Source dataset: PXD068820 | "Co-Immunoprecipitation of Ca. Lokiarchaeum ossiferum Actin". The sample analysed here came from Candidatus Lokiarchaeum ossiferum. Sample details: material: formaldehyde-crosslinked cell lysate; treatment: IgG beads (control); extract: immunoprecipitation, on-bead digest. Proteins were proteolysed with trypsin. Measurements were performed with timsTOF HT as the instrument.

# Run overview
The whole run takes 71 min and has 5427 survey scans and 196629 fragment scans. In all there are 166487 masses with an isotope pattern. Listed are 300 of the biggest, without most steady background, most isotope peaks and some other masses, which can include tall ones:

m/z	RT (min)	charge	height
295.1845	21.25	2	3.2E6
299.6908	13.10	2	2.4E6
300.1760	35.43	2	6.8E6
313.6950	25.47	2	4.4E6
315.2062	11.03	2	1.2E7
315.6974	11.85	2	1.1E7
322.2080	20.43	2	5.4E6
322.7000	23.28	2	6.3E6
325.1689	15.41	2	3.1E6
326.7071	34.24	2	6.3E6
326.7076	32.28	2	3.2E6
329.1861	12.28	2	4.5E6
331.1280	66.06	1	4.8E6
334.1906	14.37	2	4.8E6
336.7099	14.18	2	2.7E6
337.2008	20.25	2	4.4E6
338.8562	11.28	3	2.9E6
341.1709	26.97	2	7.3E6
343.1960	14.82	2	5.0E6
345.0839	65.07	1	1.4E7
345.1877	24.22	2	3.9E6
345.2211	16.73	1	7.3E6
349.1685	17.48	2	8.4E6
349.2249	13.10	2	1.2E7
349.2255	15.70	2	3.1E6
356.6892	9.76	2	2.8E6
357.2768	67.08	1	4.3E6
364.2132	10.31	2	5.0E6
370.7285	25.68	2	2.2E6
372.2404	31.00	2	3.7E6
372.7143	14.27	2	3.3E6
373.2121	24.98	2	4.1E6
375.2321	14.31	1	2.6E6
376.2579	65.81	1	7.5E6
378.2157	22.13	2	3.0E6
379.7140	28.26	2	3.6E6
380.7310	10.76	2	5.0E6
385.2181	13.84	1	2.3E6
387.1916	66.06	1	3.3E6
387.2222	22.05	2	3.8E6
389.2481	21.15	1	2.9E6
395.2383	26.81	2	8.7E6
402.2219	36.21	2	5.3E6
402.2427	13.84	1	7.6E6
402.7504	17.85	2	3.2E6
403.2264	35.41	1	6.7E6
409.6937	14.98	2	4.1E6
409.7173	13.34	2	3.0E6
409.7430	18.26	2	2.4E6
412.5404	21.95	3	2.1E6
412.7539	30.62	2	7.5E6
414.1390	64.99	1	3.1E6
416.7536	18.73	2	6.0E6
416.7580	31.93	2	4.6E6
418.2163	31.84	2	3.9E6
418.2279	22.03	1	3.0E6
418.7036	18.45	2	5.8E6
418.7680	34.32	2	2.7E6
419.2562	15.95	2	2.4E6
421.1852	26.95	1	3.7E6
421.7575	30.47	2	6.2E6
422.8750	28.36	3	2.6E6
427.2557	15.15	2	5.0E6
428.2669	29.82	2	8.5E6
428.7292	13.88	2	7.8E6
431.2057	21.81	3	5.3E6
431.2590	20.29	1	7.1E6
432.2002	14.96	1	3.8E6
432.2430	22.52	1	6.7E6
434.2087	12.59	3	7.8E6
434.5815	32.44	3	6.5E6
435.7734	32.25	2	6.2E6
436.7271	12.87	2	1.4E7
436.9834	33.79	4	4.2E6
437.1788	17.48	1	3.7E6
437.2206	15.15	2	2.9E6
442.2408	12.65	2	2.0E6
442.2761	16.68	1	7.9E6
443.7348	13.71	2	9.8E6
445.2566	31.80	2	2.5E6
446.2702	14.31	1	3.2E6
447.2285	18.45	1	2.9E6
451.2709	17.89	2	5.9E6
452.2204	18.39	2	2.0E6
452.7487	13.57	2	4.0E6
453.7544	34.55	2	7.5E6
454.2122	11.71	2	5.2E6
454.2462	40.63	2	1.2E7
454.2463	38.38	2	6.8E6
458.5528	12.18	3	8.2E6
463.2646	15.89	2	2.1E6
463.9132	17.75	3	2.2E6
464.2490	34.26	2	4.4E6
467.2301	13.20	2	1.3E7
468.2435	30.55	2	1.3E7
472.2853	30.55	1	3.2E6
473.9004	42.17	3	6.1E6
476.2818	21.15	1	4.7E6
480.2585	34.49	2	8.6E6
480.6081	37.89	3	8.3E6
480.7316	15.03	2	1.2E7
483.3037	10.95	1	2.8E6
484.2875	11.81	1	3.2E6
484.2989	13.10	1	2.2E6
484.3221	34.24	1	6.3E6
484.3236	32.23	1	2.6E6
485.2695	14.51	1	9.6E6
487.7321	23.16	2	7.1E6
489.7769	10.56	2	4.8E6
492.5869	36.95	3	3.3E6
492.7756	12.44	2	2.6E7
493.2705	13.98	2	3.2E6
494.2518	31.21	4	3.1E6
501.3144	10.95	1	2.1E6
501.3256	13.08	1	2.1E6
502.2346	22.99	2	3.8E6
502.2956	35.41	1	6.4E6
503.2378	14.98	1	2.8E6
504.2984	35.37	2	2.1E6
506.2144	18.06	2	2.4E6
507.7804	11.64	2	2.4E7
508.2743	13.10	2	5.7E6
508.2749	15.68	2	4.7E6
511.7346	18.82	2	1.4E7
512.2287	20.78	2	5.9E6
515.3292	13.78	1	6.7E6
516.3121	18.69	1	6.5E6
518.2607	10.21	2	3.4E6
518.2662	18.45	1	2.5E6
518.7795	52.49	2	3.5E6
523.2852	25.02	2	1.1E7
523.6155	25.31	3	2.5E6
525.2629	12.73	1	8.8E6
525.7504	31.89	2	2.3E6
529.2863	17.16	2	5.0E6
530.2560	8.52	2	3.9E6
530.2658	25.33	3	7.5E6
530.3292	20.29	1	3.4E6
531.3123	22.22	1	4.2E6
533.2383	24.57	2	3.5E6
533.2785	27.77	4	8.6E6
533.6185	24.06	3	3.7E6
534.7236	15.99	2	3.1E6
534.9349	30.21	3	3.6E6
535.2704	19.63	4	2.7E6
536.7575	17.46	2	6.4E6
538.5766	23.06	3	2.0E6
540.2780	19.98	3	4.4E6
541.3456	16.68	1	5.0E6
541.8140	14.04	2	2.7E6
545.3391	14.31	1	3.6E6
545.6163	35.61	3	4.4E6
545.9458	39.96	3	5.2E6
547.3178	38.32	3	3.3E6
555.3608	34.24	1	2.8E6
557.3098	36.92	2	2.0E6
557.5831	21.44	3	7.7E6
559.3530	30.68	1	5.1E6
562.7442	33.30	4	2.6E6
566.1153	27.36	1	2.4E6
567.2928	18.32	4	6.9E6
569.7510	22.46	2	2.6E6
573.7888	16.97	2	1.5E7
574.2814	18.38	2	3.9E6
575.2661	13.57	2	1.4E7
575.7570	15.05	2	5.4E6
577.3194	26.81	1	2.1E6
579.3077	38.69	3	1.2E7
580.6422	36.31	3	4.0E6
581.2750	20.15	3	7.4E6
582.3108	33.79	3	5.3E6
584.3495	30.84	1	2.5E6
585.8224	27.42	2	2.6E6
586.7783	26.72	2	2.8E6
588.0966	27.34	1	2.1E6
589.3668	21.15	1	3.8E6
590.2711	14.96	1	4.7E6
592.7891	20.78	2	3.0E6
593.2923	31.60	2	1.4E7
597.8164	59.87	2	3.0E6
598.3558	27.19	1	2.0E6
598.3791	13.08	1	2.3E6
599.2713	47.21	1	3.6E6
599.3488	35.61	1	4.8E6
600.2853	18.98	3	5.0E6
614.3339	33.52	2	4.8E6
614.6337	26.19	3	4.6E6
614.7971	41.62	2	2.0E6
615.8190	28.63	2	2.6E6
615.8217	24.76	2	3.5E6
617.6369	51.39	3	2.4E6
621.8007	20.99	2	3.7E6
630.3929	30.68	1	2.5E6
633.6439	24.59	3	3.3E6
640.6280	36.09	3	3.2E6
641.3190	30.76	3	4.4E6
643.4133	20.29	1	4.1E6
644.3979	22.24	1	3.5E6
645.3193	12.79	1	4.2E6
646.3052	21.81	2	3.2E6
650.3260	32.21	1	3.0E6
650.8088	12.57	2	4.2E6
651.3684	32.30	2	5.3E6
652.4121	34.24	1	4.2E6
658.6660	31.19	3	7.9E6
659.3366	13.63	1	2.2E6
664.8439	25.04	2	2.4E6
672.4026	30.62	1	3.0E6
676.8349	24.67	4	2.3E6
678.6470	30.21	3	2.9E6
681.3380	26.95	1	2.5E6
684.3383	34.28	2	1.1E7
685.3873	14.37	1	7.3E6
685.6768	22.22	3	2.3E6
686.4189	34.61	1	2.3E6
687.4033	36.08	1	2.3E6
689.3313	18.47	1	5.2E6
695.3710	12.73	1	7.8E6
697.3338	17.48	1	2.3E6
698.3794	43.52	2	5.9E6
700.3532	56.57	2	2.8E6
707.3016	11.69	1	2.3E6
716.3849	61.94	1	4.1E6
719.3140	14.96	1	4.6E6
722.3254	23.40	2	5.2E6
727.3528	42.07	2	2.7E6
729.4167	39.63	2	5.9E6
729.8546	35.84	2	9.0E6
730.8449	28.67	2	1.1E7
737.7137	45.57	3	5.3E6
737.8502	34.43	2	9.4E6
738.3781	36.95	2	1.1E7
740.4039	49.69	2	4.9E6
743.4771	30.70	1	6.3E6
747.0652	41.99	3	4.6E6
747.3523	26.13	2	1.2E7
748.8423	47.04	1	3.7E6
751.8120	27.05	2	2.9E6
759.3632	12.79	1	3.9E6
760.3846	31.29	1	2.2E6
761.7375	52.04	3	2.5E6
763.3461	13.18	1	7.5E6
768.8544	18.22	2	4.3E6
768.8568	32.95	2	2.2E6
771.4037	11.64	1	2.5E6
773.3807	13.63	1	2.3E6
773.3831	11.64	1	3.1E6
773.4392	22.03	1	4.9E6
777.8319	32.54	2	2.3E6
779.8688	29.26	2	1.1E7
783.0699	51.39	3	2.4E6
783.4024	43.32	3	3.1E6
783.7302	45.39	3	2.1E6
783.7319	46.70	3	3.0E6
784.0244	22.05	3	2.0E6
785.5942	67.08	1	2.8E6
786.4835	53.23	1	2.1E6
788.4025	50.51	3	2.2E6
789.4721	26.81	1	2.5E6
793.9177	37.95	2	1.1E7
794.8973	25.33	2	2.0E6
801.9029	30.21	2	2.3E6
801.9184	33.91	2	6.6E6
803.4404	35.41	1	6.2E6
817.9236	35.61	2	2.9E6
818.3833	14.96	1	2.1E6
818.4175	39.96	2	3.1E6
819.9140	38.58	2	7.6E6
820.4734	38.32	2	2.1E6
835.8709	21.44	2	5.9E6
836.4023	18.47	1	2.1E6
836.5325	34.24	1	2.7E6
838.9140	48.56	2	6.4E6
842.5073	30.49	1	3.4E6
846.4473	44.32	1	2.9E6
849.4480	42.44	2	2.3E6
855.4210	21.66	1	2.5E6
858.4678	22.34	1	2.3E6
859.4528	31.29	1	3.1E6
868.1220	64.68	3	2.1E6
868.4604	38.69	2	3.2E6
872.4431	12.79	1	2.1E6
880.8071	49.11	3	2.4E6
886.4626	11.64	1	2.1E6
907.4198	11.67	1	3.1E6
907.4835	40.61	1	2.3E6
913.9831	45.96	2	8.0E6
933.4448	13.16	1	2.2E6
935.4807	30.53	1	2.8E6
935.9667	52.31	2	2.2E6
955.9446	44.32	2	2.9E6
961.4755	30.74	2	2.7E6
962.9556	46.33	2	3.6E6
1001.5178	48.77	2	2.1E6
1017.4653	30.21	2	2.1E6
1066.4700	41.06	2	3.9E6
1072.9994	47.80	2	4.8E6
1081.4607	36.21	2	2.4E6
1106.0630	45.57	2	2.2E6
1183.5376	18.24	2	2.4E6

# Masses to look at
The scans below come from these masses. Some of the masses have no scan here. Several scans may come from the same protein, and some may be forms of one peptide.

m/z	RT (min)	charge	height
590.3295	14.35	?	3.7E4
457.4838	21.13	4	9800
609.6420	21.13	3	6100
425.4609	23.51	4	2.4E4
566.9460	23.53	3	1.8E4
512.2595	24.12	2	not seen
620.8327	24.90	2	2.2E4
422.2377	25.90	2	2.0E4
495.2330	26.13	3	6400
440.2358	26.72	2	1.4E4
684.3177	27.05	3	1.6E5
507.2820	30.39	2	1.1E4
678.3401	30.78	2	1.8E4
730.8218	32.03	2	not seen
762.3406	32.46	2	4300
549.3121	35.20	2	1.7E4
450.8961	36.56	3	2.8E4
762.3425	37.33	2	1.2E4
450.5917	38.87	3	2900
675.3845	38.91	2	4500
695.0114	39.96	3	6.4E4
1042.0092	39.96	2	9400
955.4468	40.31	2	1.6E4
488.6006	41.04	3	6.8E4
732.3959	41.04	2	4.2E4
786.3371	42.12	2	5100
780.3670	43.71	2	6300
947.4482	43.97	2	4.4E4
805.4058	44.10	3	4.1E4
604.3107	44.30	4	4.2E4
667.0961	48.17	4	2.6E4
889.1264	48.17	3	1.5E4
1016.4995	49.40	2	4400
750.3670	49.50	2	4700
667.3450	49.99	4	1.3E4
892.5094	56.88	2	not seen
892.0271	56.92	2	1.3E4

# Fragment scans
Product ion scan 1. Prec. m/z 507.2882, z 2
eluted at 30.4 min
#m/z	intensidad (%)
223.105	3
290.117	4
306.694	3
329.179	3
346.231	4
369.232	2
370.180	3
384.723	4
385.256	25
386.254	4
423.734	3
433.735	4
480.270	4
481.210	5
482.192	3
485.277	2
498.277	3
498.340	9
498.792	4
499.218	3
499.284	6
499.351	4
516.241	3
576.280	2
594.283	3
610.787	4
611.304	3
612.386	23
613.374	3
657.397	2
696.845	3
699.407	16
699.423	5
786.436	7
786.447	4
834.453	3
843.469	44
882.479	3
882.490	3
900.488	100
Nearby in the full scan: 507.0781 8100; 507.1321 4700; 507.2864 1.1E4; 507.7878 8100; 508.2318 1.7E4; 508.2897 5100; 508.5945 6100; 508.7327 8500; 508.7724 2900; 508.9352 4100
Ion assignments: y(3) = 385.256; y(4) = 498.340; y(5) = 612.386; y(5)++ = 306.694; y(7) = 786.447; y(8) = 843.469; y(9) = 900.488; b(6) = 516.241; y(7)-H2O++ = 384.723; y(9)-H2O = 882.479; b(6)-NH3 = 499.218
Candidates: {"IGGSSNLPIR": 0.99}
From: Carboxypeptidase regulatory-like domain-containing protein (NEF87_003374, A0ABY6HX02)

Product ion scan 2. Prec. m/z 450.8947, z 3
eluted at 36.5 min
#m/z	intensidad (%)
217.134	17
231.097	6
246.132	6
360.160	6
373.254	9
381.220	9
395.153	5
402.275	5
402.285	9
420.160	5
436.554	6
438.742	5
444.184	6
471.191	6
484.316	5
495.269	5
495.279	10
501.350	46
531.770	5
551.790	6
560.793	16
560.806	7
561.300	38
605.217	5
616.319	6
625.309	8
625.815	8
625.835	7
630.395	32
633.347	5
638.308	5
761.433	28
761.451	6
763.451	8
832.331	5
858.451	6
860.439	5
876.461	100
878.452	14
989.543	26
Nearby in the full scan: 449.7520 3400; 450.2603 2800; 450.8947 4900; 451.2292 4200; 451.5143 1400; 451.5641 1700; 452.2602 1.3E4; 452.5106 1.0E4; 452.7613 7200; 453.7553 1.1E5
Ion assignments: y(3) = 402.285; y(4) = 501.350; y(5) = 630.395; y(6) = 761.433; y(6)++ = 381.220; y(7) = 876.461; y(8) = 989.543; y(8)++ = 495.279; y(9)++ = 560.793; y(10)++ = 625.309; b(2) = 231.097; y(4)-NH3 = 484.316; y(7)-H2O = 858.451; y(9)-H2O++ = 551.790; y(10)-H2O++ = 616.319; b(7)-H2O = 832.331; internal MLD = 360.160; y(10)++ 13C = 625.815
Candidates: {"TEMLDMEVVRK": 0.99}
From: Serine hydroxymethyltransferase (glyA, A0ABY6HW69)

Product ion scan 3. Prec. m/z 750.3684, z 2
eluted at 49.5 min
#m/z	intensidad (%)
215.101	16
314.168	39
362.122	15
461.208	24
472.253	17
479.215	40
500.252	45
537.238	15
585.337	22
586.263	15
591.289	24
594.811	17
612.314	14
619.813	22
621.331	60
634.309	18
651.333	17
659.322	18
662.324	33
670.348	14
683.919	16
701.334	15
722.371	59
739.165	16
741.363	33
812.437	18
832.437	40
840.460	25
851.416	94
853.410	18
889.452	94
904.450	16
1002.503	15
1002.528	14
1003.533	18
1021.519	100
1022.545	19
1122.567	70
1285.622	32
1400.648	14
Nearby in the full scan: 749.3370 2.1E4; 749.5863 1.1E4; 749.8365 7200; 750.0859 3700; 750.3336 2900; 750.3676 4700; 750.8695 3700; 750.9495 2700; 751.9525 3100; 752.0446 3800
Ion assignments: y(5) = 651.333; y(6) = 722.371; y(7) = 851.416; y(9) = 1021.519; y(10) = 1122.567; y(11) = 1285.622; y(12) = 1400.648; b(2) = 215.101; b(4) = 479.215; y(5)-NH3 = 634.309; b(4)-H2O = 461.208; prec-H2O++ = 741.363; internal LEA = 314.168
Candidates: {"VDYTGLEAEFEVK": 0.99}
From: dolichyl-phosphooligosaccharide-protein glycotransferase (NEF87_003538, A0ABY6HV96)

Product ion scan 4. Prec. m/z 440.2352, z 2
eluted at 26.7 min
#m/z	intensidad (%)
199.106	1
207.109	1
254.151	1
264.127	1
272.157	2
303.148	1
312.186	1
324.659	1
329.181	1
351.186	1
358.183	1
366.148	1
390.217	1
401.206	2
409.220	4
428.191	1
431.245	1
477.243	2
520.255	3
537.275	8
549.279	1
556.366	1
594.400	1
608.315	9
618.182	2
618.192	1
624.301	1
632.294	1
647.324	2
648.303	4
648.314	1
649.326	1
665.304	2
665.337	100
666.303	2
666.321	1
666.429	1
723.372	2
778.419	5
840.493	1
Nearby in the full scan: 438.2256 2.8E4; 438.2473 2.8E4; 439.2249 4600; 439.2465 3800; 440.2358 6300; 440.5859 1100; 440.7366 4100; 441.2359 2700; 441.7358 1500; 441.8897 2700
Ion assignments: y(3) = 409.220; y(4) = 537.275; y(5) = 608.315; y(6) = 665.337; y(7) = 778.419; b(3) = 272.157; y(4)-NH3 = 520.255; y(6)-H2O = 647.324; y(6)-NH3 = 648.314; y(6)-NH3++ = 324.659; b(3)-H2O = 254.151
Candidates: {"TLGAQFSR": 0.99}
From: GTP-binding protein (NEF87_005026, A0ABY6HZJ3)

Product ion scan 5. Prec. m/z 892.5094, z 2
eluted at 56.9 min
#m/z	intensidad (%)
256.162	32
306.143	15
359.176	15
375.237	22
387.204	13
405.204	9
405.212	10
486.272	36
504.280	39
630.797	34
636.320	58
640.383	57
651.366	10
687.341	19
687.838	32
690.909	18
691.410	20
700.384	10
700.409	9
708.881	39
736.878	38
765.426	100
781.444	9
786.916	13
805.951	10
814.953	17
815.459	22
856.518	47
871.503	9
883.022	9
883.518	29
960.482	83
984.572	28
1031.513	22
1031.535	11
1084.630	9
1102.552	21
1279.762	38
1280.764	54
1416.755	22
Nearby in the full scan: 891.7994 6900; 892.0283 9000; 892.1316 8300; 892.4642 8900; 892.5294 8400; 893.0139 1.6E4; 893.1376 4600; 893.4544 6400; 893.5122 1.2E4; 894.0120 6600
Ion assignments: y(8) = 856.518; y(9) = 984.572; y(12) = 1279.762; y(12)++ = 640.383; y(13)++ = 690.909; b(3) = 256.162; b(5) = 504.280; b(7) = 700.409; b(5)-H2O = 486.272; prec-H2O++ = 883.022; prec-NH3++ = 883.518; internal GFT = 306.143; internal VGFT = 405.212; y(13)++ 13C = 691.410; y(12) 13C = 1280.764
Candidates: {"VVGFTPVVQPAEISVLK selected as M+1": 0.60, "VVGFTPVVQ[Deamidated]PAEISVLK": 0.05}
From: Carboxypeptidase regulatory-like domain-containing protein (NEF87_003374, A0ABY6HX02), if the peptide is right

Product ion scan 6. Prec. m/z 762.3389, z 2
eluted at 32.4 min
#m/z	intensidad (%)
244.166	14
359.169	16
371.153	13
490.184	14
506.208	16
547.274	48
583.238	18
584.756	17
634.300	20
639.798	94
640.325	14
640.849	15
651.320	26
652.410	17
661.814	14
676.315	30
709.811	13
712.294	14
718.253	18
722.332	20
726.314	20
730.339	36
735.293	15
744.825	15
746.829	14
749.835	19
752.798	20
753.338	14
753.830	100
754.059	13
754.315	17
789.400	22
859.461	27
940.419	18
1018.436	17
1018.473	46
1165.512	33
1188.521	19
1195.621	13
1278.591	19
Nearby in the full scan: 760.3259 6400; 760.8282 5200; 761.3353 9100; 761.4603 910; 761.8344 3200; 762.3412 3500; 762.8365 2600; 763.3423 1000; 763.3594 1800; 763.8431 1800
Ion assignments: y(2) = 244.166; y(5) = 547.274; y(6) = 676.315; y(7) = 789.400; y(9) = 1018.473; y(10) = 1165.512; y(11) = 1278.591; y(11)++ = 639.798; b(3) = 359.169; b(4) = 506.208; b(6) = 735.293; b(6)-NH3 = 718.253; prec-CH4SO++ = 730.339; prec-H2O++ = 753.338; prec-NH3++ = 753.830
Candidates: {"MNLM[Oxidation]NDIETSDPK": 0.99}
From: Serine hydroxymethyltransferase (glyA, A0ABY6HW69)

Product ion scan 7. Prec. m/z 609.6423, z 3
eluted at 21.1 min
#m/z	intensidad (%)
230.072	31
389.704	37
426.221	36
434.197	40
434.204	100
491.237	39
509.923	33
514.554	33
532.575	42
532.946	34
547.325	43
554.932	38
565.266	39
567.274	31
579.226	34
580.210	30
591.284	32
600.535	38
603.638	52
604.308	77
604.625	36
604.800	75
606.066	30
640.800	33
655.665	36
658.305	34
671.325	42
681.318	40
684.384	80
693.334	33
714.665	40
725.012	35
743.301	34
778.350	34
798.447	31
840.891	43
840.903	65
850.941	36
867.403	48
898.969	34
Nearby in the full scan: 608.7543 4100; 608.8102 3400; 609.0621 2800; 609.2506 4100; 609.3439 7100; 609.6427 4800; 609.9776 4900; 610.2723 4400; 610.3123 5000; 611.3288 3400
Ion assignments: y(5) = 547.325; y(6) = 684.384; y(13)+++ = 532.946; b(7) = 867.403; b(7)++ = 434.204; b(10)++ = 640.800; b(14)++ = 840.903; prec-H2O+++ = 603.638
Candidates: {"TEDRLHDLYHANSKK": 0.90}
From: Serine hydroxymethyltransferase (glyA, A0ABY6HW69)

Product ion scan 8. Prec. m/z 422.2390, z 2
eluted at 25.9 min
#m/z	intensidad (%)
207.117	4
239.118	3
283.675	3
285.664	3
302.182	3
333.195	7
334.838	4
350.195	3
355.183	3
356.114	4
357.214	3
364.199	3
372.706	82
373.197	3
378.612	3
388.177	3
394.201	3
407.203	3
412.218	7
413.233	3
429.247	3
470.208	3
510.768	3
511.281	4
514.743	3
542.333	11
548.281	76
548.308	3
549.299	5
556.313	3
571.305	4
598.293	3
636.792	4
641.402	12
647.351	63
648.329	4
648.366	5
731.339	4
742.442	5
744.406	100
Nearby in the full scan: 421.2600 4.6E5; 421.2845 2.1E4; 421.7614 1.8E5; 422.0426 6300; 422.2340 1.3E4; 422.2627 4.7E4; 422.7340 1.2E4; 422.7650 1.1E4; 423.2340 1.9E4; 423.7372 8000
Ion assignments: y(2) = 333.195; y(4) = 548.281; y(5) = 647.351; y(6) = 744.406; y(6)++ = 372.706; b(5) = 511.281; y(6)-NH3++ = 364.199; prec-H2O++ = 413.233; internal PVSQ = 412.218
Candidates: {"VPVSQWK": 0.85}
From: Carboxypeptidase regulatory-like domain-containing protein (NEF87_003374, A0ABY6HX02)

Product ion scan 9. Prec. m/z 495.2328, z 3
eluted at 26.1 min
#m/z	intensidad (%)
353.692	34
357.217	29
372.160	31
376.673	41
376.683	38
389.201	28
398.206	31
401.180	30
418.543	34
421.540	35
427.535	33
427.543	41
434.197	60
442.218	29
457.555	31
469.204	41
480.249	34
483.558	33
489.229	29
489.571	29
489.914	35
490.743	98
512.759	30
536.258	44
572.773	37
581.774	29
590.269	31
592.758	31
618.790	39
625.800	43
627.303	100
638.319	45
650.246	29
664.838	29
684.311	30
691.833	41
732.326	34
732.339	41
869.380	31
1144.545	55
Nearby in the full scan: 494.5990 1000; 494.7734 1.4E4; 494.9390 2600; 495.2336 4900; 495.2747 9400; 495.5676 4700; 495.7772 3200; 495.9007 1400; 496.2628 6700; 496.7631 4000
Ion assignments: y(6) = 732.326; y(7) = 869.380; y(10)++ = 627.303; y(11)++ = 691.833; b(6)++ = 376.683; b(7)++ = 434.197; b(8)++ = 490.743; y(10)-NH3++ = 618.790; prec-H2O+++ = 489.229
Candidates: {"TEDRLHDLYHAN": 0.99}
From: Serine hydroxymethyltransferase (glyA, A0ABY6HW69)

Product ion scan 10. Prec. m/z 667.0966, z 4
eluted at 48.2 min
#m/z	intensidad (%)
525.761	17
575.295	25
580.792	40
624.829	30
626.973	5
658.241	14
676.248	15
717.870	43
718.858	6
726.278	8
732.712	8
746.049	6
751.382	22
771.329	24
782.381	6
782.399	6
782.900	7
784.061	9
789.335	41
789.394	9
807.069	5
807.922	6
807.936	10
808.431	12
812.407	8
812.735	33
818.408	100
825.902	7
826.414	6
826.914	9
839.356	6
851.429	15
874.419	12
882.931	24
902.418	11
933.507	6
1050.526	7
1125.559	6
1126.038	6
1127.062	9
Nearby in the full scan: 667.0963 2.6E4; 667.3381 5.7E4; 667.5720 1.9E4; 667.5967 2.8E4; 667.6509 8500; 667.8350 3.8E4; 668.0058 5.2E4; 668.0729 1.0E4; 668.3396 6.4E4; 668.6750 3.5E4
Ion assignments: y(11)++ = 580.792; y(14)++ = 751.382; y(15)++ = 807.936; y(22)+++ = 789.394; y(23)+++ = 818.408; y(24)+++ = 851.429; y(15)++ 13C = 808.431
Candidates: {"LVSNGTDNHLILIDMRPDGLTGEGK": 0.90}
From: Serine hydroxymethyltransferase (glyA, A0ABY6HW69)

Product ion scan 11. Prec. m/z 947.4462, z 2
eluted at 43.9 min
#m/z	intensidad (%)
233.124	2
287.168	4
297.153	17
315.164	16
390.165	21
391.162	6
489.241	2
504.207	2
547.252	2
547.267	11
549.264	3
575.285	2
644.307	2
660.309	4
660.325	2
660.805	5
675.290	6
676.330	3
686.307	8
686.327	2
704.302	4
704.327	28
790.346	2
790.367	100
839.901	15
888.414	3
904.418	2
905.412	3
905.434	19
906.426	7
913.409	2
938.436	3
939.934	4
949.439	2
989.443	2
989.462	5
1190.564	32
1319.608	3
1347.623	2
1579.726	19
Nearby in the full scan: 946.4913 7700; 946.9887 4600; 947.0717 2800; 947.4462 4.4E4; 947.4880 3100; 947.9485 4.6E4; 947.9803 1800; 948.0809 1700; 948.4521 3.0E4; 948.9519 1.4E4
Ion assignments: y(5) = 547.267; y(8) = 905.434; y(11) = 1190.564; y(12) = 1319.608; y(12)++ = 660.309; y(14) = 1579.726; y(14)++ = 790.367; y(15)++ = 839.901; b(3) = 315.164; b(5) = 575.285; b(6) = 704.327; b(8) = 888.414; b(9) = 989.462; b(12) = 1347.623; a(6) = 676.330; prec-H2O++ = 938.436; internal PYE = 390.165; internal PSTPFN = 644.307; y(12)++ 13C = 660.805
Candidates: {"NTVPYEPSTPFNPSGMR": 0.99}
From: Serine hydroxymethyltransferase (glyA, A0ABY6HW69)

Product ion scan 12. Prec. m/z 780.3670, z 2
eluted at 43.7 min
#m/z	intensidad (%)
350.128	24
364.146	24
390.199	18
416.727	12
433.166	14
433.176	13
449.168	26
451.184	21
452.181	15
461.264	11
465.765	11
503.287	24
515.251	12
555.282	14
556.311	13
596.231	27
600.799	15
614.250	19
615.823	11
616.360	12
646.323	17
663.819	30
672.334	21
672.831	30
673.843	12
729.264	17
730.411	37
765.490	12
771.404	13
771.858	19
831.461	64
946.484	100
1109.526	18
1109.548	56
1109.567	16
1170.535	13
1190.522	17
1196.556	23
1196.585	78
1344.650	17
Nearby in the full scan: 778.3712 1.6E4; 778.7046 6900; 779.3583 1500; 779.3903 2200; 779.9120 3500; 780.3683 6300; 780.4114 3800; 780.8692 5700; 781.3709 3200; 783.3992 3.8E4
Ion assignments: y(3) = 390.199; y(4) = 503.287; y(5) = 616.360; y(6) = 730.411; y(7) = 831.461; y(8) = 946.484; y(9) = 1109.548; y(9)++ = 555.282; y(10) = 1196.585; y(11)++ = 672.334; b(3) = 364.146; b(4) = 451.184; b(5) = 614.250; b(6) = 729.264; b(10) = 1170.535; y(11)-NH3++ = 663.819; b(4)-H2O = 433.176; b(5)-H2O = 596.231; prec-NH3++ = 771.858; y(11)++ 13C = 672.831
Candidates: {"TDFSYDTNLLNEK": 0.99}
From: Carboxypeptidase regulatory-like domain-containing protein (NEF87_003374, A0ABY6HX02)

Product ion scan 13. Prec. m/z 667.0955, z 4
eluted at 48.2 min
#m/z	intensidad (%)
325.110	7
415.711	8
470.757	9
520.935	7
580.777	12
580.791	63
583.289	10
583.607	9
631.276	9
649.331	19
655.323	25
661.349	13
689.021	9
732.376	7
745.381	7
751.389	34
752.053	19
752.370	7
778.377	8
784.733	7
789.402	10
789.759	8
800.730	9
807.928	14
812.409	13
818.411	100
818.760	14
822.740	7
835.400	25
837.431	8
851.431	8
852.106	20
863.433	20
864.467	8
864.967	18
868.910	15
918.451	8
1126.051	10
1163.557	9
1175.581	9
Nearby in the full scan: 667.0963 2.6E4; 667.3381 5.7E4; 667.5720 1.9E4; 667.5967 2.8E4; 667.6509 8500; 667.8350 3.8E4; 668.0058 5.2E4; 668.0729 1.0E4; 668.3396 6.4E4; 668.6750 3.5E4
Same precursor as scan 10 and at about the same time. Shared peaks include that scan's y(11)++, y(14)++, y(15)++, y(22)+++, y(23)+++ and y(24)+++.
Ion assignments: y(7) = 661.349; y(11)++ = 580.791; y(14)++ = 751.389; y(15)++ = 807.928; y(16)++ = 864.467; y(20)+++ = 732.376; y(22)+++ = 789.402; y(23)+++ = 818.411; y(24)+++ = 851.431
Candidates: {"LVSNGTDNHLILIDMRPDGLTGEGK": 0.90}
From: Serine hydroxymethyltransferase (glyA, A0ABY6HW69)

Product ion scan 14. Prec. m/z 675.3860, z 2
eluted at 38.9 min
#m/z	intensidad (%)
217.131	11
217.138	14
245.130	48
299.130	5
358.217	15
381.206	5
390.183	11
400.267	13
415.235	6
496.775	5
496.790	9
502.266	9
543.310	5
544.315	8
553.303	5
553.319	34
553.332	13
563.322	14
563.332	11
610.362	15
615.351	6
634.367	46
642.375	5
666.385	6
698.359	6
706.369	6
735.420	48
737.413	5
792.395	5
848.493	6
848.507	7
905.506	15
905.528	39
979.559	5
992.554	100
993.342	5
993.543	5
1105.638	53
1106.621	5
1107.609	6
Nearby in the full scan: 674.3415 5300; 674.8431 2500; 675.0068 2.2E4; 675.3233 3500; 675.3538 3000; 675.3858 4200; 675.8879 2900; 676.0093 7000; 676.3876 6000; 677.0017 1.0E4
Ion assignments: y(3) = 400.267; y(4) = 563.332; y(5) = 634.367; y(6) = 735.420; y(7) = 848.493; y(8) = 905.528; y(9) = 992.554; y(9)++ = 496.775; y(10) = 1105.638; y(10)++ = 553.319; b(2) = 245.130; b(3) = 358.217; b(5) = 502.266; b(6) = 615.351; y(10)-H2O++ = 544.315; a(2) = 217.138; prec-H2O++ = 666.385
Candidates: {"MIISGLTAYPRK": 0.99}
From: Serine hydroxymethyltransferase (glyA, A0ABY6HW69)

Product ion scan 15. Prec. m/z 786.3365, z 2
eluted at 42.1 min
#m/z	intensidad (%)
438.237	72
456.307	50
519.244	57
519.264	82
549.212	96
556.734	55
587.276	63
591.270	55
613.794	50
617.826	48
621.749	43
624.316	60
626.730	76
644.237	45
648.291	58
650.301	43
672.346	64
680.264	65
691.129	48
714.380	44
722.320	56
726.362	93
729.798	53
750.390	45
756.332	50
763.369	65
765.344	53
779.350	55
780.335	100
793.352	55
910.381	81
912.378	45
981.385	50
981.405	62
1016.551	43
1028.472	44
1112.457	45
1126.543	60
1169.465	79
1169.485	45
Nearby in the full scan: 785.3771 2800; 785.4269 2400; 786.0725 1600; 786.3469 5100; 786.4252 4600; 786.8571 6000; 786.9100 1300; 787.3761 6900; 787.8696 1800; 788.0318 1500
Ion assignments: y(4) = 519.244; y(5) = 648.291; y(6) = 779.350; y(7) = 910.381; y(8) = 981.405; y(9) = 1112.457; y(9)++ = 556.734; y(10) = 1169.465; y(13)++ = 729.798; b(6) = 591.270; b(8) = 793.352; a(8) = 765.344
Candidates: {"IGMTGMAMMETNER": 0.99}
From: dolichyl-phosphooligosaccharide-protein glycotransferase (NEF87_003538, A0ABY6HV96)

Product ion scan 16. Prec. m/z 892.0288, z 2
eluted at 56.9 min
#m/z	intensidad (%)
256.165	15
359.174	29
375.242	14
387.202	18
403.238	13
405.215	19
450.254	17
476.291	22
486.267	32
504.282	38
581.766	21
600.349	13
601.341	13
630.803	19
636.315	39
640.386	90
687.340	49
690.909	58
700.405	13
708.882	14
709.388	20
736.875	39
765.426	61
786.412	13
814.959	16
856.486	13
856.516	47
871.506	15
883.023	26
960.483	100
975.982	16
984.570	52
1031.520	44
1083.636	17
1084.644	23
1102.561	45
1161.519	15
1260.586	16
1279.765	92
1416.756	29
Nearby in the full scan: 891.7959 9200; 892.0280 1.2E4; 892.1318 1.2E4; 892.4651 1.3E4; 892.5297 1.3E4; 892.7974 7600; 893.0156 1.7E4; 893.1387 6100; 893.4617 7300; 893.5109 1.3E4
Ion assignments: y(8) = 856.516; y(9) = 984.570; y(10) = 1083.636; y(12) = 1279.765; y(12)++ = 640.386; y(13)++ = 690.909; b(3) = 256.165; b(4) = 403.238; b(5) = 504.282; b(6) = 601.341; b(7) = 700.405; b(5)-H2O = 486.267; a(4) = 375.242; a(5) = 476.291; prec-H2O++ = 883.023; internal VGFT = 405.215; y(10) 13C = 1084.644
Candidates: {"VVGFTPVVQPAEISVLK": 0.90}
From: Carboxypeptidase regulatory-like domain-containing protein (NEF87_003374, A0ABY6HX02)

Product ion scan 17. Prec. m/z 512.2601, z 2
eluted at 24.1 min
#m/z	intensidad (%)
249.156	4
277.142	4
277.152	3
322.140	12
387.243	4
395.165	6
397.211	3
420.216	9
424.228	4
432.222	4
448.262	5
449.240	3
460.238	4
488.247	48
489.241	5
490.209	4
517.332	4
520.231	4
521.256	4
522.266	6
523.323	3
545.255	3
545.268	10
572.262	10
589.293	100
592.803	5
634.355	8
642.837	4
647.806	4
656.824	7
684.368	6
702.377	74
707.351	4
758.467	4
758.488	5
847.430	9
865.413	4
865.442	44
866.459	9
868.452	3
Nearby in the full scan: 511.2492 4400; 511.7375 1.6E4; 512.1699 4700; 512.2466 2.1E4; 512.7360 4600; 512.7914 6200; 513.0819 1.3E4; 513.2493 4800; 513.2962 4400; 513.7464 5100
Ion assignments: y(4) = 488.247; y(5) = 589.293; y(6) = 702.377; y(7) = 865.442; b(3) = 322.140; y(5)-NH3 = 572.262; y(6)-H2O = 684.368; y(7)-H2O = 847.430; internal YL = 277.152; internal AYLT = 449.240
Candidates: {"SAYLTPSER": 0.99}
From: Carboxypeptidase regulatory-like domain-containing protein (NEF87_003374, A0ABY6HX02)

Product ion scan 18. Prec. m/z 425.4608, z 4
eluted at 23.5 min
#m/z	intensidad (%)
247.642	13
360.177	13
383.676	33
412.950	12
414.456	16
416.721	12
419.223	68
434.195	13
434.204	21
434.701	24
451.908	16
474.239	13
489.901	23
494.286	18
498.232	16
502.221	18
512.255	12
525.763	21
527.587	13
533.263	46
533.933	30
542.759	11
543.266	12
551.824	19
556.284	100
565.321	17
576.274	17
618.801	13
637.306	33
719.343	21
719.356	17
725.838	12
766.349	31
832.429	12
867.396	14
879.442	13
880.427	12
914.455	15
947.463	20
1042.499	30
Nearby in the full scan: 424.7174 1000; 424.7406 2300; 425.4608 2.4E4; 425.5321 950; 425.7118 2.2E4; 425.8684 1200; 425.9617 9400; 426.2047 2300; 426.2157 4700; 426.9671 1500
Against scan 7, the neutral mass is about 128.09 Da lighter. Recurring here: that scan's b(7) and b(7)++. Shifted by that mass: scan 7's y(5) to 419.223 (y(4) here), y(6) to 556.284 (y(5) here).
Ion assignments: y(4) = 419.223; y(5) = 556.284; y(6) = 719.343; y(6)++ = 360.177; y(7) = 832.429; y(7)++ = 416.721; y(8) = 947.463; y(8)++ = 474.239; y(9)++ = 542.759; y(11)+++ = 451.908; y(13)+++ = 533.263; b(4) = 502.221; b(7) = 867.396; b(7)++ = 434.204; y(9)++ 13C = 543.266
Candidates: {"TEDRLHDLYHANSK": 0.99}
From: Serine hydroxymethyltransferase (glyA, A0ABY6HW69)

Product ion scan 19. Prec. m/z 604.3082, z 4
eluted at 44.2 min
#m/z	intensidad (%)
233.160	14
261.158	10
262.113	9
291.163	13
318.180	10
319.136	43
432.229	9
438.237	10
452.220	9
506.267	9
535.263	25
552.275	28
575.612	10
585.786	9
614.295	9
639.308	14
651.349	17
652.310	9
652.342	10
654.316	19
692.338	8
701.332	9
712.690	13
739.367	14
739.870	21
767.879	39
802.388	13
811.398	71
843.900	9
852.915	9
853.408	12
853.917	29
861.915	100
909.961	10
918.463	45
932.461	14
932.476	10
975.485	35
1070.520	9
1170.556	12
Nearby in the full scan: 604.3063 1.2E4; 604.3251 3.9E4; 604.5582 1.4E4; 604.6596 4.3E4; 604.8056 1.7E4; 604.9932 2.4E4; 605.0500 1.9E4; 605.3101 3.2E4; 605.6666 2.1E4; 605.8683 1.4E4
Ion assignments: y(3) = 291.163; y(4) = 438.237; y(5) = 552.275; y(6) = 651.349; y(9) = 932.461; y(10)++ = 535.263; y(11) = 1170.556; y(11)++ = 585.786; y(14)++ = 739.367; y(15)++ = 767.879; y(16)++ = 811.398; y(17)++ = 861.915; y(18)++ = 918.463; y(19)++ = 975.485; b(2) = 261.158; b(3) = 318.180; y(16)-H2O++ = 802.388; y(17)-H2O++ = 852.915; y(17)-NH3++ = 853.408; y(18)-NH3++ = 909.961; y(14)++ 13C = 739.870
Candidates: {"FLGFNLTSGGHLTHGSHVNFSGK": 0.99}
From: Serine hydroxymethyltransferase (glyA, A0ABY6HW69)

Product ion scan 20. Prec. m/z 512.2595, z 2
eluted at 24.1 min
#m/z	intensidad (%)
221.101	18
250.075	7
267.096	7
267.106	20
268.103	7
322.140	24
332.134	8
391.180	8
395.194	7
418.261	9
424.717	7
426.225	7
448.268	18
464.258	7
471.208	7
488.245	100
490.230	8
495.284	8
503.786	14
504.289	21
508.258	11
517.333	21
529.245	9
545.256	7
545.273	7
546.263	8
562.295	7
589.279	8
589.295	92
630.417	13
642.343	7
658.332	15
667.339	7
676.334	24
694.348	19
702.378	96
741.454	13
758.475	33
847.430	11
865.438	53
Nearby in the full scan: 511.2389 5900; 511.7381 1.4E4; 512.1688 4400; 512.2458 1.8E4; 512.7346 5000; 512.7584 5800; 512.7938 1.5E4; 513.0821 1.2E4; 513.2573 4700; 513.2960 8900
The same precursor as scan 17 and at about the same time. Recurring here: that scan's b(3), y(4), y(5), y(6) and y(7).
Ion assignments: y(4) = 488.245; y(5) = 589.295; y(6) = 702.378; y(7) = 865.438; b(3) = 322.140; y(7)-H2O = 847.430; y(7)-NH3++ = 424.717
Candidates: {"SAYLTPSER": 0.99}
From: Carboxypeptidase regulatory-like domain-containing protein (NEF87_003374, A0ABY6HX02)
Another precursor seems to contribute: EHQIVSIAK (2+, m/z 512.79): b(2) = 267.106; y(5) = 517.333; y(6) = 630.417; b(6) = 694.348; y(7) = 758.475

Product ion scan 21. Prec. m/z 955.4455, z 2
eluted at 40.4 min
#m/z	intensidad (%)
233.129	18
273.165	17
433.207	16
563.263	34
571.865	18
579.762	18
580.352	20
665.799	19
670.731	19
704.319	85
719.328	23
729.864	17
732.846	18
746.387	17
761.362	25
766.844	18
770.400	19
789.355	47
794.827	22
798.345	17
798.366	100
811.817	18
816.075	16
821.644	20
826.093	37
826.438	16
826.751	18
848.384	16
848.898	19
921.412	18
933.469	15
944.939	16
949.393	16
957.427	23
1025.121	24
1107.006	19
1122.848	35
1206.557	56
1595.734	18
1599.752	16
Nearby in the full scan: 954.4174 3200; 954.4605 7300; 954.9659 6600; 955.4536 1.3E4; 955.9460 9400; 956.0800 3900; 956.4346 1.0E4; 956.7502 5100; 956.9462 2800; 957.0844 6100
Against scan 11, the neutral mass is about 16.00 Da heavier. Recurring here: scan 11's b(6). Moved by the same mass, divided by the ion's charge: that scan's y(5) to 563.263, y(8) to 921.412, y(11) to 1206.557, y(14) to 1595.734, y(14)++ to 798.366.
Ion assignments: y(5) = 563.263; y(8) = 921.412; y(11) = 1206.557; y(14) = 1595.734; y(14)++ = 798.366; b(6) = 704.319; y(14)-H2O++ = 789.355; internal STPF = 433.207
Candidates: {"NTVPYEPSTPFNPSGM[Oxidation]R": 0.90}
From: Serine hydroxymethyltransferase (glyA, A0ABY6HW69)

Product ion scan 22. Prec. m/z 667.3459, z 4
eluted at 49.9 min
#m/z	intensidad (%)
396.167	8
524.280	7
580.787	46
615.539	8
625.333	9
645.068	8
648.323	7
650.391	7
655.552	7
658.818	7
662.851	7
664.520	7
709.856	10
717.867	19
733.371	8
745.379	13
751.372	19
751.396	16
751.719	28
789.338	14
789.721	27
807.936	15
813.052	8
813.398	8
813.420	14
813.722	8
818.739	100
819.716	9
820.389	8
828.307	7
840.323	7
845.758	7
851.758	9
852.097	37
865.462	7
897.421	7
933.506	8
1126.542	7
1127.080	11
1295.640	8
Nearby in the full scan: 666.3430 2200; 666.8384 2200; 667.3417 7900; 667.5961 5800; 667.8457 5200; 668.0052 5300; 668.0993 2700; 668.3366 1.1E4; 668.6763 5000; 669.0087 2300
Ion assignments: y(11)++ = 580.787; y(14)++ = 751.396; y(15)++ = 807.936; y(21)+++ = 751.372; prec-NH3++++ = 662.851
Candidates: {"LVSNGTDNHLILIDMRPDGLTGEGK selected as M+1": 0.20, "LVSN[Deamidated]GTDNHLILIDMRPDGLTGEGK": 0.20, "LVSNGTDN[Deamidated]HLILIDMRPDGLTGEGK": 0.05}
From: Serine hydroxymethyltransferase (glyA, A0ABY6HW69), if the peptide is right

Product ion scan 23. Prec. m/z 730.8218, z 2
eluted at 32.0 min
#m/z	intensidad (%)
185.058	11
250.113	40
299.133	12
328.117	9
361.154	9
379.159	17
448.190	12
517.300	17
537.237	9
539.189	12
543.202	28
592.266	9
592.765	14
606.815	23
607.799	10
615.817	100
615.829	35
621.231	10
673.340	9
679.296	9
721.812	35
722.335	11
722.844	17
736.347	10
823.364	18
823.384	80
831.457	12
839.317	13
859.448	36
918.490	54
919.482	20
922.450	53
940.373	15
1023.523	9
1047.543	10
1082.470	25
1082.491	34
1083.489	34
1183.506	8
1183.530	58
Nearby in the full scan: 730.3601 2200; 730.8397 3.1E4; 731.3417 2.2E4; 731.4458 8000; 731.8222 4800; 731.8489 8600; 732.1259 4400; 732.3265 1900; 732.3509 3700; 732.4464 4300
Ion assignments: y(6) = 736.347; y(7) = 823.384; y(8) = 922.450; y(9) = 1082.491; y(10) = 1183.530; y(10)++ = 592.266; b(3) = 379.159; b(4) = 539.189; b(3)-H2O = 361.154; b(5)-NH3 = 621.231; prec-H2O++ = 721.812; y(9) 13C = 1083.489
Candidates: {"NYTC[Carbamidomethyl]VSYDVDPK": 0.90}
From: Serine hydroxymethyltransferase (glyA, A0ABY6HW69)
Another precursor seems to contribute: DDPSQSTNVLGEAK (2+, m/z 730.85): y(5) = 517.300; b(5) = 543.202; y(8) = 831.457; y(9) = 918.490

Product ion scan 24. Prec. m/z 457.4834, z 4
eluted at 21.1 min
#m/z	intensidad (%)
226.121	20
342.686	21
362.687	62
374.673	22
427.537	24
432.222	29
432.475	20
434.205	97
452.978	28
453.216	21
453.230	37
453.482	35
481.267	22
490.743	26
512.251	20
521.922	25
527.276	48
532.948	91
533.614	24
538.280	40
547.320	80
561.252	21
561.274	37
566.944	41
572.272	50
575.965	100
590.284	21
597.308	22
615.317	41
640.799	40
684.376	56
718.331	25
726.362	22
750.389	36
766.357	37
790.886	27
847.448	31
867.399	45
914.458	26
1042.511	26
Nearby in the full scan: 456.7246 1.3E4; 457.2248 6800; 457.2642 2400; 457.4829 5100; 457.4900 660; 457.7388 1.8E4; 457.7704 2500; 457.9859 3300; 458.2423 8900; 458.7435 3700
The same neutral mass as scan 7, at another charge and at about the same time. Shared peaks include that scan's b(7), b(7)++, b(10)++, y(5), y(6) and y(13)+++.
Ion assignments: y(5) = 547.320; y(6) = 684.376; y(7) = 847.448; y(9)++ = 538.280; y(13)+++ = 532.948; y(14)+++ = 575.965; y(14)++++ = 432.222; b(5) = 615.317; b(7) = 867.399; b(7)++ = 434.205; b(8)++ = 490.743; b(9)++ = 572.272; b(10)++ = 640.799; b(10)+++ = 427.537; b(5)-H2O = 597.308; prec-H2O++++ = 452.978; prec-NH3++++ = 453.230; y(14)++++ 13C = 432.475; prec-NH3++++ 13C = 453.482
Candidates: {"TEDRLHDLYHANSKK": 0.99}
From: Serine hydroxymethyltransferase (glyA, A0ABY6HW69)

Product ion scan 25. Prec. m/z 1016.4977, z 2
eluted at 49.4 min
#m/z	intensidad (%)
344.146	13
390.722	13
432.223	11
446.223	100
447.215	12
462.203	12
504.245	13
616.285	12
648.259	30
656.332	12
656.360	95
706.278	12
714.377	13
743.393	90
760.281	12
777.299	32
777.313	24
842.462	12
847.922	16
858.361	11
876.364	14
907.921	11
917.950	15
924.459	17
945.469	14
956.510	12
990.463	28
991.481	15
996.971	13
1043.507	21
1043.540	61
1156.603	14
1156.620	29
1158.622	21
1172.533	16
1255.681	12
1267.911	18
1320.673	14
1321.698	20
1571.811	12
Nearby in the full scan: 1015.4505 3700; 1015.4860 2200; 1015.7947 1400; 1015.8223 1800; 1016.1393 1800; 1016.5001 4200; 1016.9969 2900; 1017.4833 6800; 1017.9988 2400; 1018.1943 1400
Ion assignments: y(4) = 446.223; y(6) = 656.360; y(7) = 743.393; y(8) = 842.462; y(9) = 956.510; y(10) = 1043.540; y(11) = 1156.620; y(12) = 1255.681; b(4) = 462.203; b(6) = 648.259; b(7) = 777.299; b(8) = 876.364; b(7)-NH3 = 760.281; b(8)-H2O = 858.361; b(11)-H2O = 1172.533
Candidates: {"NAFEDAEVISNVSPLPSDK": 0.99}
From: Serine/threonine specific protein phosphatases domain-containing protein (NEF87_001325, A0ABY6HNF7)

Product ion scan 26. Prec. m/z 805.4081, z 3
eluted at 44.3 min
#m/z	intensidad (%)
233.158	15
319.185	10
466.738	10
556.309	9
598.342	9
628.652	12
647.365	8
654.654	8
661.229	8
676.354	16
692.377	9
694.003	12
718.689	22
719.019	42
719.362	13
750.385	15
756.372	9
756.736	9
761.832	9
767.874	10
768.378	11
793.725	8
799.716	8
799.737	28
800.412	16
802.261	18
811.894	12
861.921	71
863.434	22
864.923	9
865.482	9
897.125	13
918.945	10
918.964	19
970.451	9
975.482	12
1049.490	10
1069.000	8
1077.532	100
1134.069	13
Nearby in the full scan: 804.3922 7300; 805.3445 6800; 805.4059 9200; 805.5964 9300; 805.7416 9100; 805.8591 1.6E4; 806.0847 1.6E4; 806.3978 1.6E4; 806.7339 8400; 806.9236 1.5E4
Same neutral mass as scan 19, in a different charge state and at about the same time. The peaks in common include that scan's y(15)++, y(17)++ and y(19)++.
Ion assignments: y(9)++ = 466.738; y(15)++ = 767.874; y(17)++ = 861.921; y(19)++ = 975.482; y(21)++ = 1077.532; y(21)+++ = 718.689; y(22)++ = 1134.069; b(6) = 692.377; y(21)-NH3++ = 1069.000; b(8)-NH3 = 863.434; prec-NH3+++ = 799.737; y(21)+++ 13C = 719.019; y(15)++ 13C = 768.378
Candidates: {"FLGFNLTSGGHLTHGSHVNFSGK": 0.90}
From: Serine hydroxymethyltransferase (glyA, A0ABY6HW69)

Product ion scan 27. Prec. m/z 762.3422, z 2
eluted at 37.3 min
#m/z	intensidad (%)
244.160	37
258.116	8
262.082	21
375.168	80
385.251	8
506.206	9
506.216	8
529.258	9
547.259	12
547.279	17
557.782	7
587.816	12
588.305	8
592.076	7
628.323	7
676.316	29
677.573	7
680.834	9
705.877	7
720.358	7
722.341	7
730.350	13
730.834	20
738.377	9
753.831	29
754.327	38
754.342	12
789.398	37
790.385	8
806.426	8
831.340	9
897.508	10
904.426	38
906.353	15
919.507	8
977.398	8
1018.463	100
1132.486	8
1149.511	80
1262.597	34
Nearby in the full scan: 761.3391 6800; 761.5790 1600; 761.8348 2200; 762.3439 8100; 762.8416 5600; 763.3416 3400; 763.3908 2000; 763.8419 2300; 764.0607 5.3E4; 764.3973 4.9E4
The same precursor as scan 6, but 5 min later. A modification may sit on another residue here, which would move the fragments between the two sites. Shared peaks include that scan's b(4), y(5), y(6), y(7) and y(9).
Ion assignments: y(5) = 547.279; y(6) = 676.316; y(7) = 789.398; y(8) = 904.426; y(9) = 1018.463; y(10) = 1149.511; y(11) = 1262.597; b(2) = 262.082; b(3) = 375.168; b(4) = 506.206; b(8) = 977.398; y(5)-H2O = 529.258; y(10)-NH3 = 1132.486; b(7)-NH3 = 831.340; prec-NH3++ = 753.831; prec-NH3++ 13C = 754.327
Candidates: {"M[Oxidation]NLMNDIETSDPK": 0.99}
From: Serine hydroxymethyltransferase (glyA, A0ABY6HW69)

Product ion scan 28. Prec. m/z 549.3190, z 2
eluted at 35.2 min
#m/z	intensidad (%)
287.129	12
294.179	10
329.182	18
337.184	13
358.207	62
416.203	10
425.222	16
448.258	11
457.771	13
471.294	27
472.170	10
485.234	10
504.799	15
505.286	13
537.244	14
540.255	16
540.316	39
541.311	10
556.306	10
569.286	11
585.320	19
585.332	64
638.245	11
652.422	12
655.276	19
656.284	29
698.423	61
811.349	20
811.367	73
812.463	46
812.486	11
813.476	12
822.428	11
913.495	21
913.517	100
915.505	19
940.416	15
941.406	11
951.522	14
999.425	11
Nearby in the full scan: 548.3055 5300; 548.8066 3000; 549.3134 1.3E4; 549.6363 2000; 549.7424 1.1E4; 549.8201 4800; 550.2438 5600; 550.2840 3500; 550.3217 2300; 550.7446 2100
Ion assignments: y(3) = 358.207; y(4) = 471.294; y(5) = 585.332; y(6) = 698.423; y(7) = 812.463; y(8) = 913.517; b(9) = 951.522; y(8)-H2O++ = 448.258; y(9)-H2O++ = 504.799; y(9)-NH3++ = 505.286; prec-H2O++ = 540.316; internal LTN = 329.182
Candidates: {"ALTNINLPNK": 0.99}
From: Carboxypeptidase regulatory-like domain-containing protein (NEF87_003374, A0ABY6HX02)

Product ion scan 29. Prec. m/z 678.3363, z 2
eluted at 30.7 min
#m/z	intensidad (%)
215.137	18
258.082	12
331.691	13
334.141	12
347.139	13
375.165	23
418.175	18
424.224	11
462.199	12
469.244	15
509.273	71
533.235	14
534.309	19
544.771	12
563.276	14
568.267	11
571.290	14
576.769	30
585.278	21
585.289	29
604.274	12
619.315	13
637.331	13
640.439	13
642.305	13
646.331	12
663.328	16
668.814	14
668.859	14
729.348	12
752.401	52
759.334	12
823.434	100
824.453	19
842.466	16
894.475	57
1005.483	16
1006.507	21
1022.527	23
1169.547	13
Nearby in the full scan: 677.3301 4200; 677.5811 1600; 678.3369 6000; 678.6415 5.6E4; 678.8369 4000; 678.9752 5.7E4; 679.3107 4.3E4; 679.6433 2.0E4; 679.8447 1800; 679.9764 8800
Ion assignments: y(4) = 509.273; y(7) = 752.401; y(8) = 823.434; y(9) = 894.475; y(10) = 1022.527; y(11) = 1169.547; y(11)++ = 585.289; b(3) = 334.141; b(4) = 462.199; b(5) = 533.235; b(6) = 604.274; y(10)-NH3 = 1005.483; y(11)-NH3++ = 576.769; b(5)-CH4SO = 469.244; internal M[Oxidation]QA = 347.139; internal M[Oxidation]QAA = 418.175
Candidates: {"SVM[Oxidation]QAAGSVFTNK": 0.99}
From: Serine hydroxymethyltransferase (glyA, A0ABY6HW69)

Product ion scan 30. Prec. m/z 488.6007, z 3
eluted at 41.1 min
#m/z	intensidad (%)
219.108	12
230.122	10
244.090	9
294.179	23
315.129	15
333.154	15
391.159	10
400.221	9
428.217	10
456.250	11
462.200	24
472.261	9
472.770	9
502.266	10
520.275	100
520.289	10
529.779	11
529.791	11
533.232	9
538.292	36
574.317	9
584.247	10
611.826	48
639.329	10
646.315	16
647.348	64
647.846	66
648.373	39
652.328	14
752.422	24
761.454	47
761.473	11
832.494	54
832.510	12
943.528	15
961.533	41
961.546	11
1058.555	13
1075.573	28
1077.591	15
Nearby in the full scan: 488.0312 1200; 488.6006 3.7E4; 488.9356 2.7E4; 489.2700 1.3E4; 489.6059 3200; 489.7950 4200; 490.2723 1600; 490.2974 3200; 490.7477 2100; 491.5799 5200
Ion assignments: y(2) = 294.179; y(4) = 520.275; y(5) = 648.373; y(6) = 761.454; y(7) = 832.494; y(8) = 961.533; y(9) = 1075.573; y(9)++ = 538.292; y(10)++ = 611.826; y(11)++ = 647.348; b(9)++ = 472.770; y(4)-H2O = 502.266; y(8)-H2O = 943.528; y(8)-H2O++ = 472.261; y(9)-NH3 = 1058.555; y(9)-NH3++ = 529.779; internal NE = 244.090; internal NEA = 315.129; internal AFN = 333.154; internal FNE = 391.159; internal NEAL = 428.217; internal AFNE = 462.200; y(11)++ 13C = 647.846
Candidates: {"AVAFNEALKPEFK": 0.99}
From: Serine hydroxymethyltransferase (glyA, A0ABY6HW69)

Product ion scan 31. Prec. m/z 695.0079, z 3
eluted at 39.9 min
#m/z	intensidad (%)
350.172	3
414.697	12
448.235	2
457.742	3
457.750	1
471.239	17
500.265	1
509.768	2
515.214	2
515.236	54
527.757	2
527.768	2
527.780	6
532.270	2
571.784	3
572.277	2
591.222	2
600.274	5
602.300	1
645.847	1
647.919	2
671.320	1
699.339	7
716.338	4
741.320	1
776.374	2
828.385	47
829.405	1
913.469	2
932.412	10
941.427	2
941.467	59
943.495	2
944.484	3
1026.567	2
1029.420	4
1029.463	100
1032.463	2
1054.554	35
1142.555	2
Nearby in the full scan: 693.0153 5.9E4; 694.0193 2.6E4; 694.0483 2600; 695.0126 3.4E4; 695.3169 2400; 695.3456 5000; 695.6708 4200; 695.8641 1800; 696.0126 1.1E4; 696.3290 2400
Ion assignments: y(4) = 602.300; y(5) = 716.338; y(7) = 932.412; y(8) = 1029.463; y(8)++ = 515.236; y(9) = 1142.555; y(9)++ = 571.784; b(5) = 600.274; b(6) = 699.339; b(6)++ = 350.172; b(7) = 828.385; b(7)++ = 414.697; b(8) = 941.467; b(8)++ = 471.239; b(9) = 1054.554; b(9)++ = 527.780; a(5) = 572.277; a(8) = 913.469
Candidates: {"RQEEGVELIPSENYTYR": 0.99}
From: Serine hydroxymethyltransferase (glyA, A0ABY6HW69)

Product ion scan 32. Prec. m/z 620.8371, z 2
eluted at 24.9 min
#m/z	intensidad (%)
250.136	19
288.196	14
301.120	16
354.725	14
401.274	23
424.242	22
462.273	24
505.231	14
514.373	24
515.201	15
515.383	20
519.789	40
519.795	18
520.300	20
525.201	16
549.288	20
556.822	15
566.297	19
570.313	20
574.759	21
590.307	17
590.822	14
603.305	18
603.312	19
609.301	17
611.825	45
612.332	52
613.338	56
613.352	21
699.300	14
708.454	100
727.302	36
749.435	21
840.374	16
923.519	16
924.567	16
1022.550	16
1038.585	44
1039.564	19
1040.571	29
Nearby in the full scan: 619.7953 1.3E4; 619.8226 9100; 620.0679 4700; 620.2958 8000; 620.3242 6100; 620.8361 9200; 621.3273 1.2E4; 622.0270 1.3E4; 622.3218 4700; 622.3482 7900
Ion assignments: y(4) = 514.373; y(6) = 708.454; y(6)++ = 354.725; y(8)++ = 462.273; y(9) = 1038.585; y(9)++ = 519.789; y(10)++ = 570.313; b(7) = 727.302; b(8) = 840.374; prec-H2O++ = 611.825; prec-NH3++ = 612.332
Candidates: {"TTDSQGHILIR": 0.99}
From: Carboxypeptidase regulatory-like domain-containing protein (NEF87_003374, A0ABY6HX02)

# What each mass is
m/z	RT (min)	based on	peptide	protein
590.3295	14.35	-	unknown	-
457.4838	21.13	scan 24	TEDRLHDLYHANSKK	glyA
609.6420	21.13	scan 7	TEDRLHDLYHANSKK	glyA
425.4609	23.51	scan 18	TEDRLHDLYHANSK	glyA
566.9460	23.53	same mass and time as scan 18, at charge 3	TEDRLHDLYHANSK	glyA
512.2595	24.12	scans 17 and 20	SAYLTPSER	Carboxypeptidase regulatory-like domain-containing protein (A0ABY6HX02)
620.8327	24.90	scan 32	TTDSQGHILIR	Carboxypeptidase regulatory-like domain-containing protein (A0ABY6HX02)
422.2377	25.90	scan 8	VPVSQWK	Carboxypeptidase regulatory-like domain-containing protein (A0ABY6HX02)
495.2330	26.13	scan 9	TEDRLHDLYHAN	glyA
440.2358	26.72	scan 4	TLGAQFSR	GTP-binding protein (A0ABY6HZJ3)
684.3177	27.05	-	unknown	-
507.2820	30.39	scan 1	IGGSSNLPIR	Carboxypeptidase regulatory-like domain-containing protein (A0ABY6HX02)
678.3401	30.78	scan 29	SVM[Oxidation]QAAGSVFTNK	glyA
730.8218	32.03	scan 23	NYTC[Carbamidomethyl]VSYDVDPK	glyA
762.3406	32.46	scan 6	MNLM[Oxidation]NDIETSDPK	glyA
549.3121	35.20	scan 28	ALTNINLPNK	Carboxypeptidase regulatory-like domain-containing protein (A0ABY6HX02)
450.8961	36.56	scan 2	TEMLDMEVVRK	glyA
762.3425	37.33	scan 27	M[Oxidation]NLMNDIETSDPK	glyA
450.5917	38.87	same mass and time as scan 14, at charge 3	MIISGLTAYPRK	glyA
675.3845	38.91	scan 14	MIISGLTAYPRK	glyA
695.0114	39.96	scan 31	RQEEGVELIPSENYTYR	glyA
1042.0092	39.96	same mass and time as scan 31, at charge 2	RQEEGVELIPSENYTYR	glyA
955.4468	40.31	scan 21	NTVPYEPSTPFNPSGM[Oxidation]R	glyA
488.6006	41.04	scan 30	AVAFNEALKPEFK	glyA
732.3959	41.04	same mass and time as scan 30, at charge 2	AVAFNEALKPEFK	glyA
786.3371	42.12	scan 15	IGMTGMAMMETNER	dolichyl-phosphooligosaccharide-protein glycotransferase (A0ABY6HV96)
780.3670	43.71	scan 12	TDFSYDTNLLNEK	Carboxypeptidase regulatory-like domain-containing protein (A0ABY6HX02)
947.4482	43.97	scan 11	NTVPYEPSTPFNPSGMR	glyA
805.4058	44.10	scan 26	FLGFNLTSGGHLTHGSHVNFSGK	glyA
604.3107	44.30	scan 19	FLGFNLTSGGHLTHGSHVNFSGK	glyA
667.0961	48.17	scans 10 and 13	LVSNGTDNHLILIDMRPDGLTGEGK	glyA
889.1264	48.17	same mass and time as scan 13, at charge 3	LVSNGTDNHLILIDMRPDGLTGEGK	glyA
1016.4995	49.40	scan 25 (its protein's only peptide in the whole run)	NAFEDAEVISNVSPLPSDK	Serine/threonine specific protein phosphatases domain-containing protein (A0ABY6HNF7) (rests on one peptide)
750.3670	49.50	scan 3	VDYTGLEAEFEVK	dolichyl-phosphooligosaccharide-protein glycotransferase (A0ABY6HV96)
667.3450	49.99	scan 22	LVSNGTDNHLILIDMRPDGLTGEGK selected as M+1 (only a guess)	glyA, if the peptide is right
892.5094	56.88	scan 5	VVGFTPVVQPAEISVLK selected as M+1 (uncertain)	Carboxypeptidase regulatory-like domain-containing protein (A0ABY6HX02), if the peptide is right
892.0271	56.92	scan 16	VVGFTPVVQPAEISVLK	Carboxypeptidase regulatory-like domain-containing protein (A0ABY6HX02)

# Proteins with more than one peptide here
- Scans 1, 8, 12, 16, 17, 20, 28 and 32: 7 peptides of Carboxypeptidase regulatory-like domain-containing protein (NEF87_003374, A0ABY6HX02). These scans cover residues 163-179, 228-234, 272-291, 308-320, 422-430 and 512-522 of its 589 residues. Scan 5 may belong here too.
- Scans 2, 6, 7, 9, 10, 11, 13, 14, 18, 19, 21, 23, 24, 26, 27, 29, 30 and 31: 13 peptides of Serine hydroxymethyltransferase (glyA, A0ABY6HW69). These scans cover residues 1-13, 24-53, 115-160, 169-180, 243-257, 284-296, 320-344 and 360-376 of its 436 residues. Scan 22 may belong here too.
- Scans 3 and 15: 2 peptides of dolichyl-phosphooligosaccharide-protein glycotransferase (NEF87_003538, A0ABY6HV96). These scans cover residues 550-563 and 726-738 of its 1313 residues.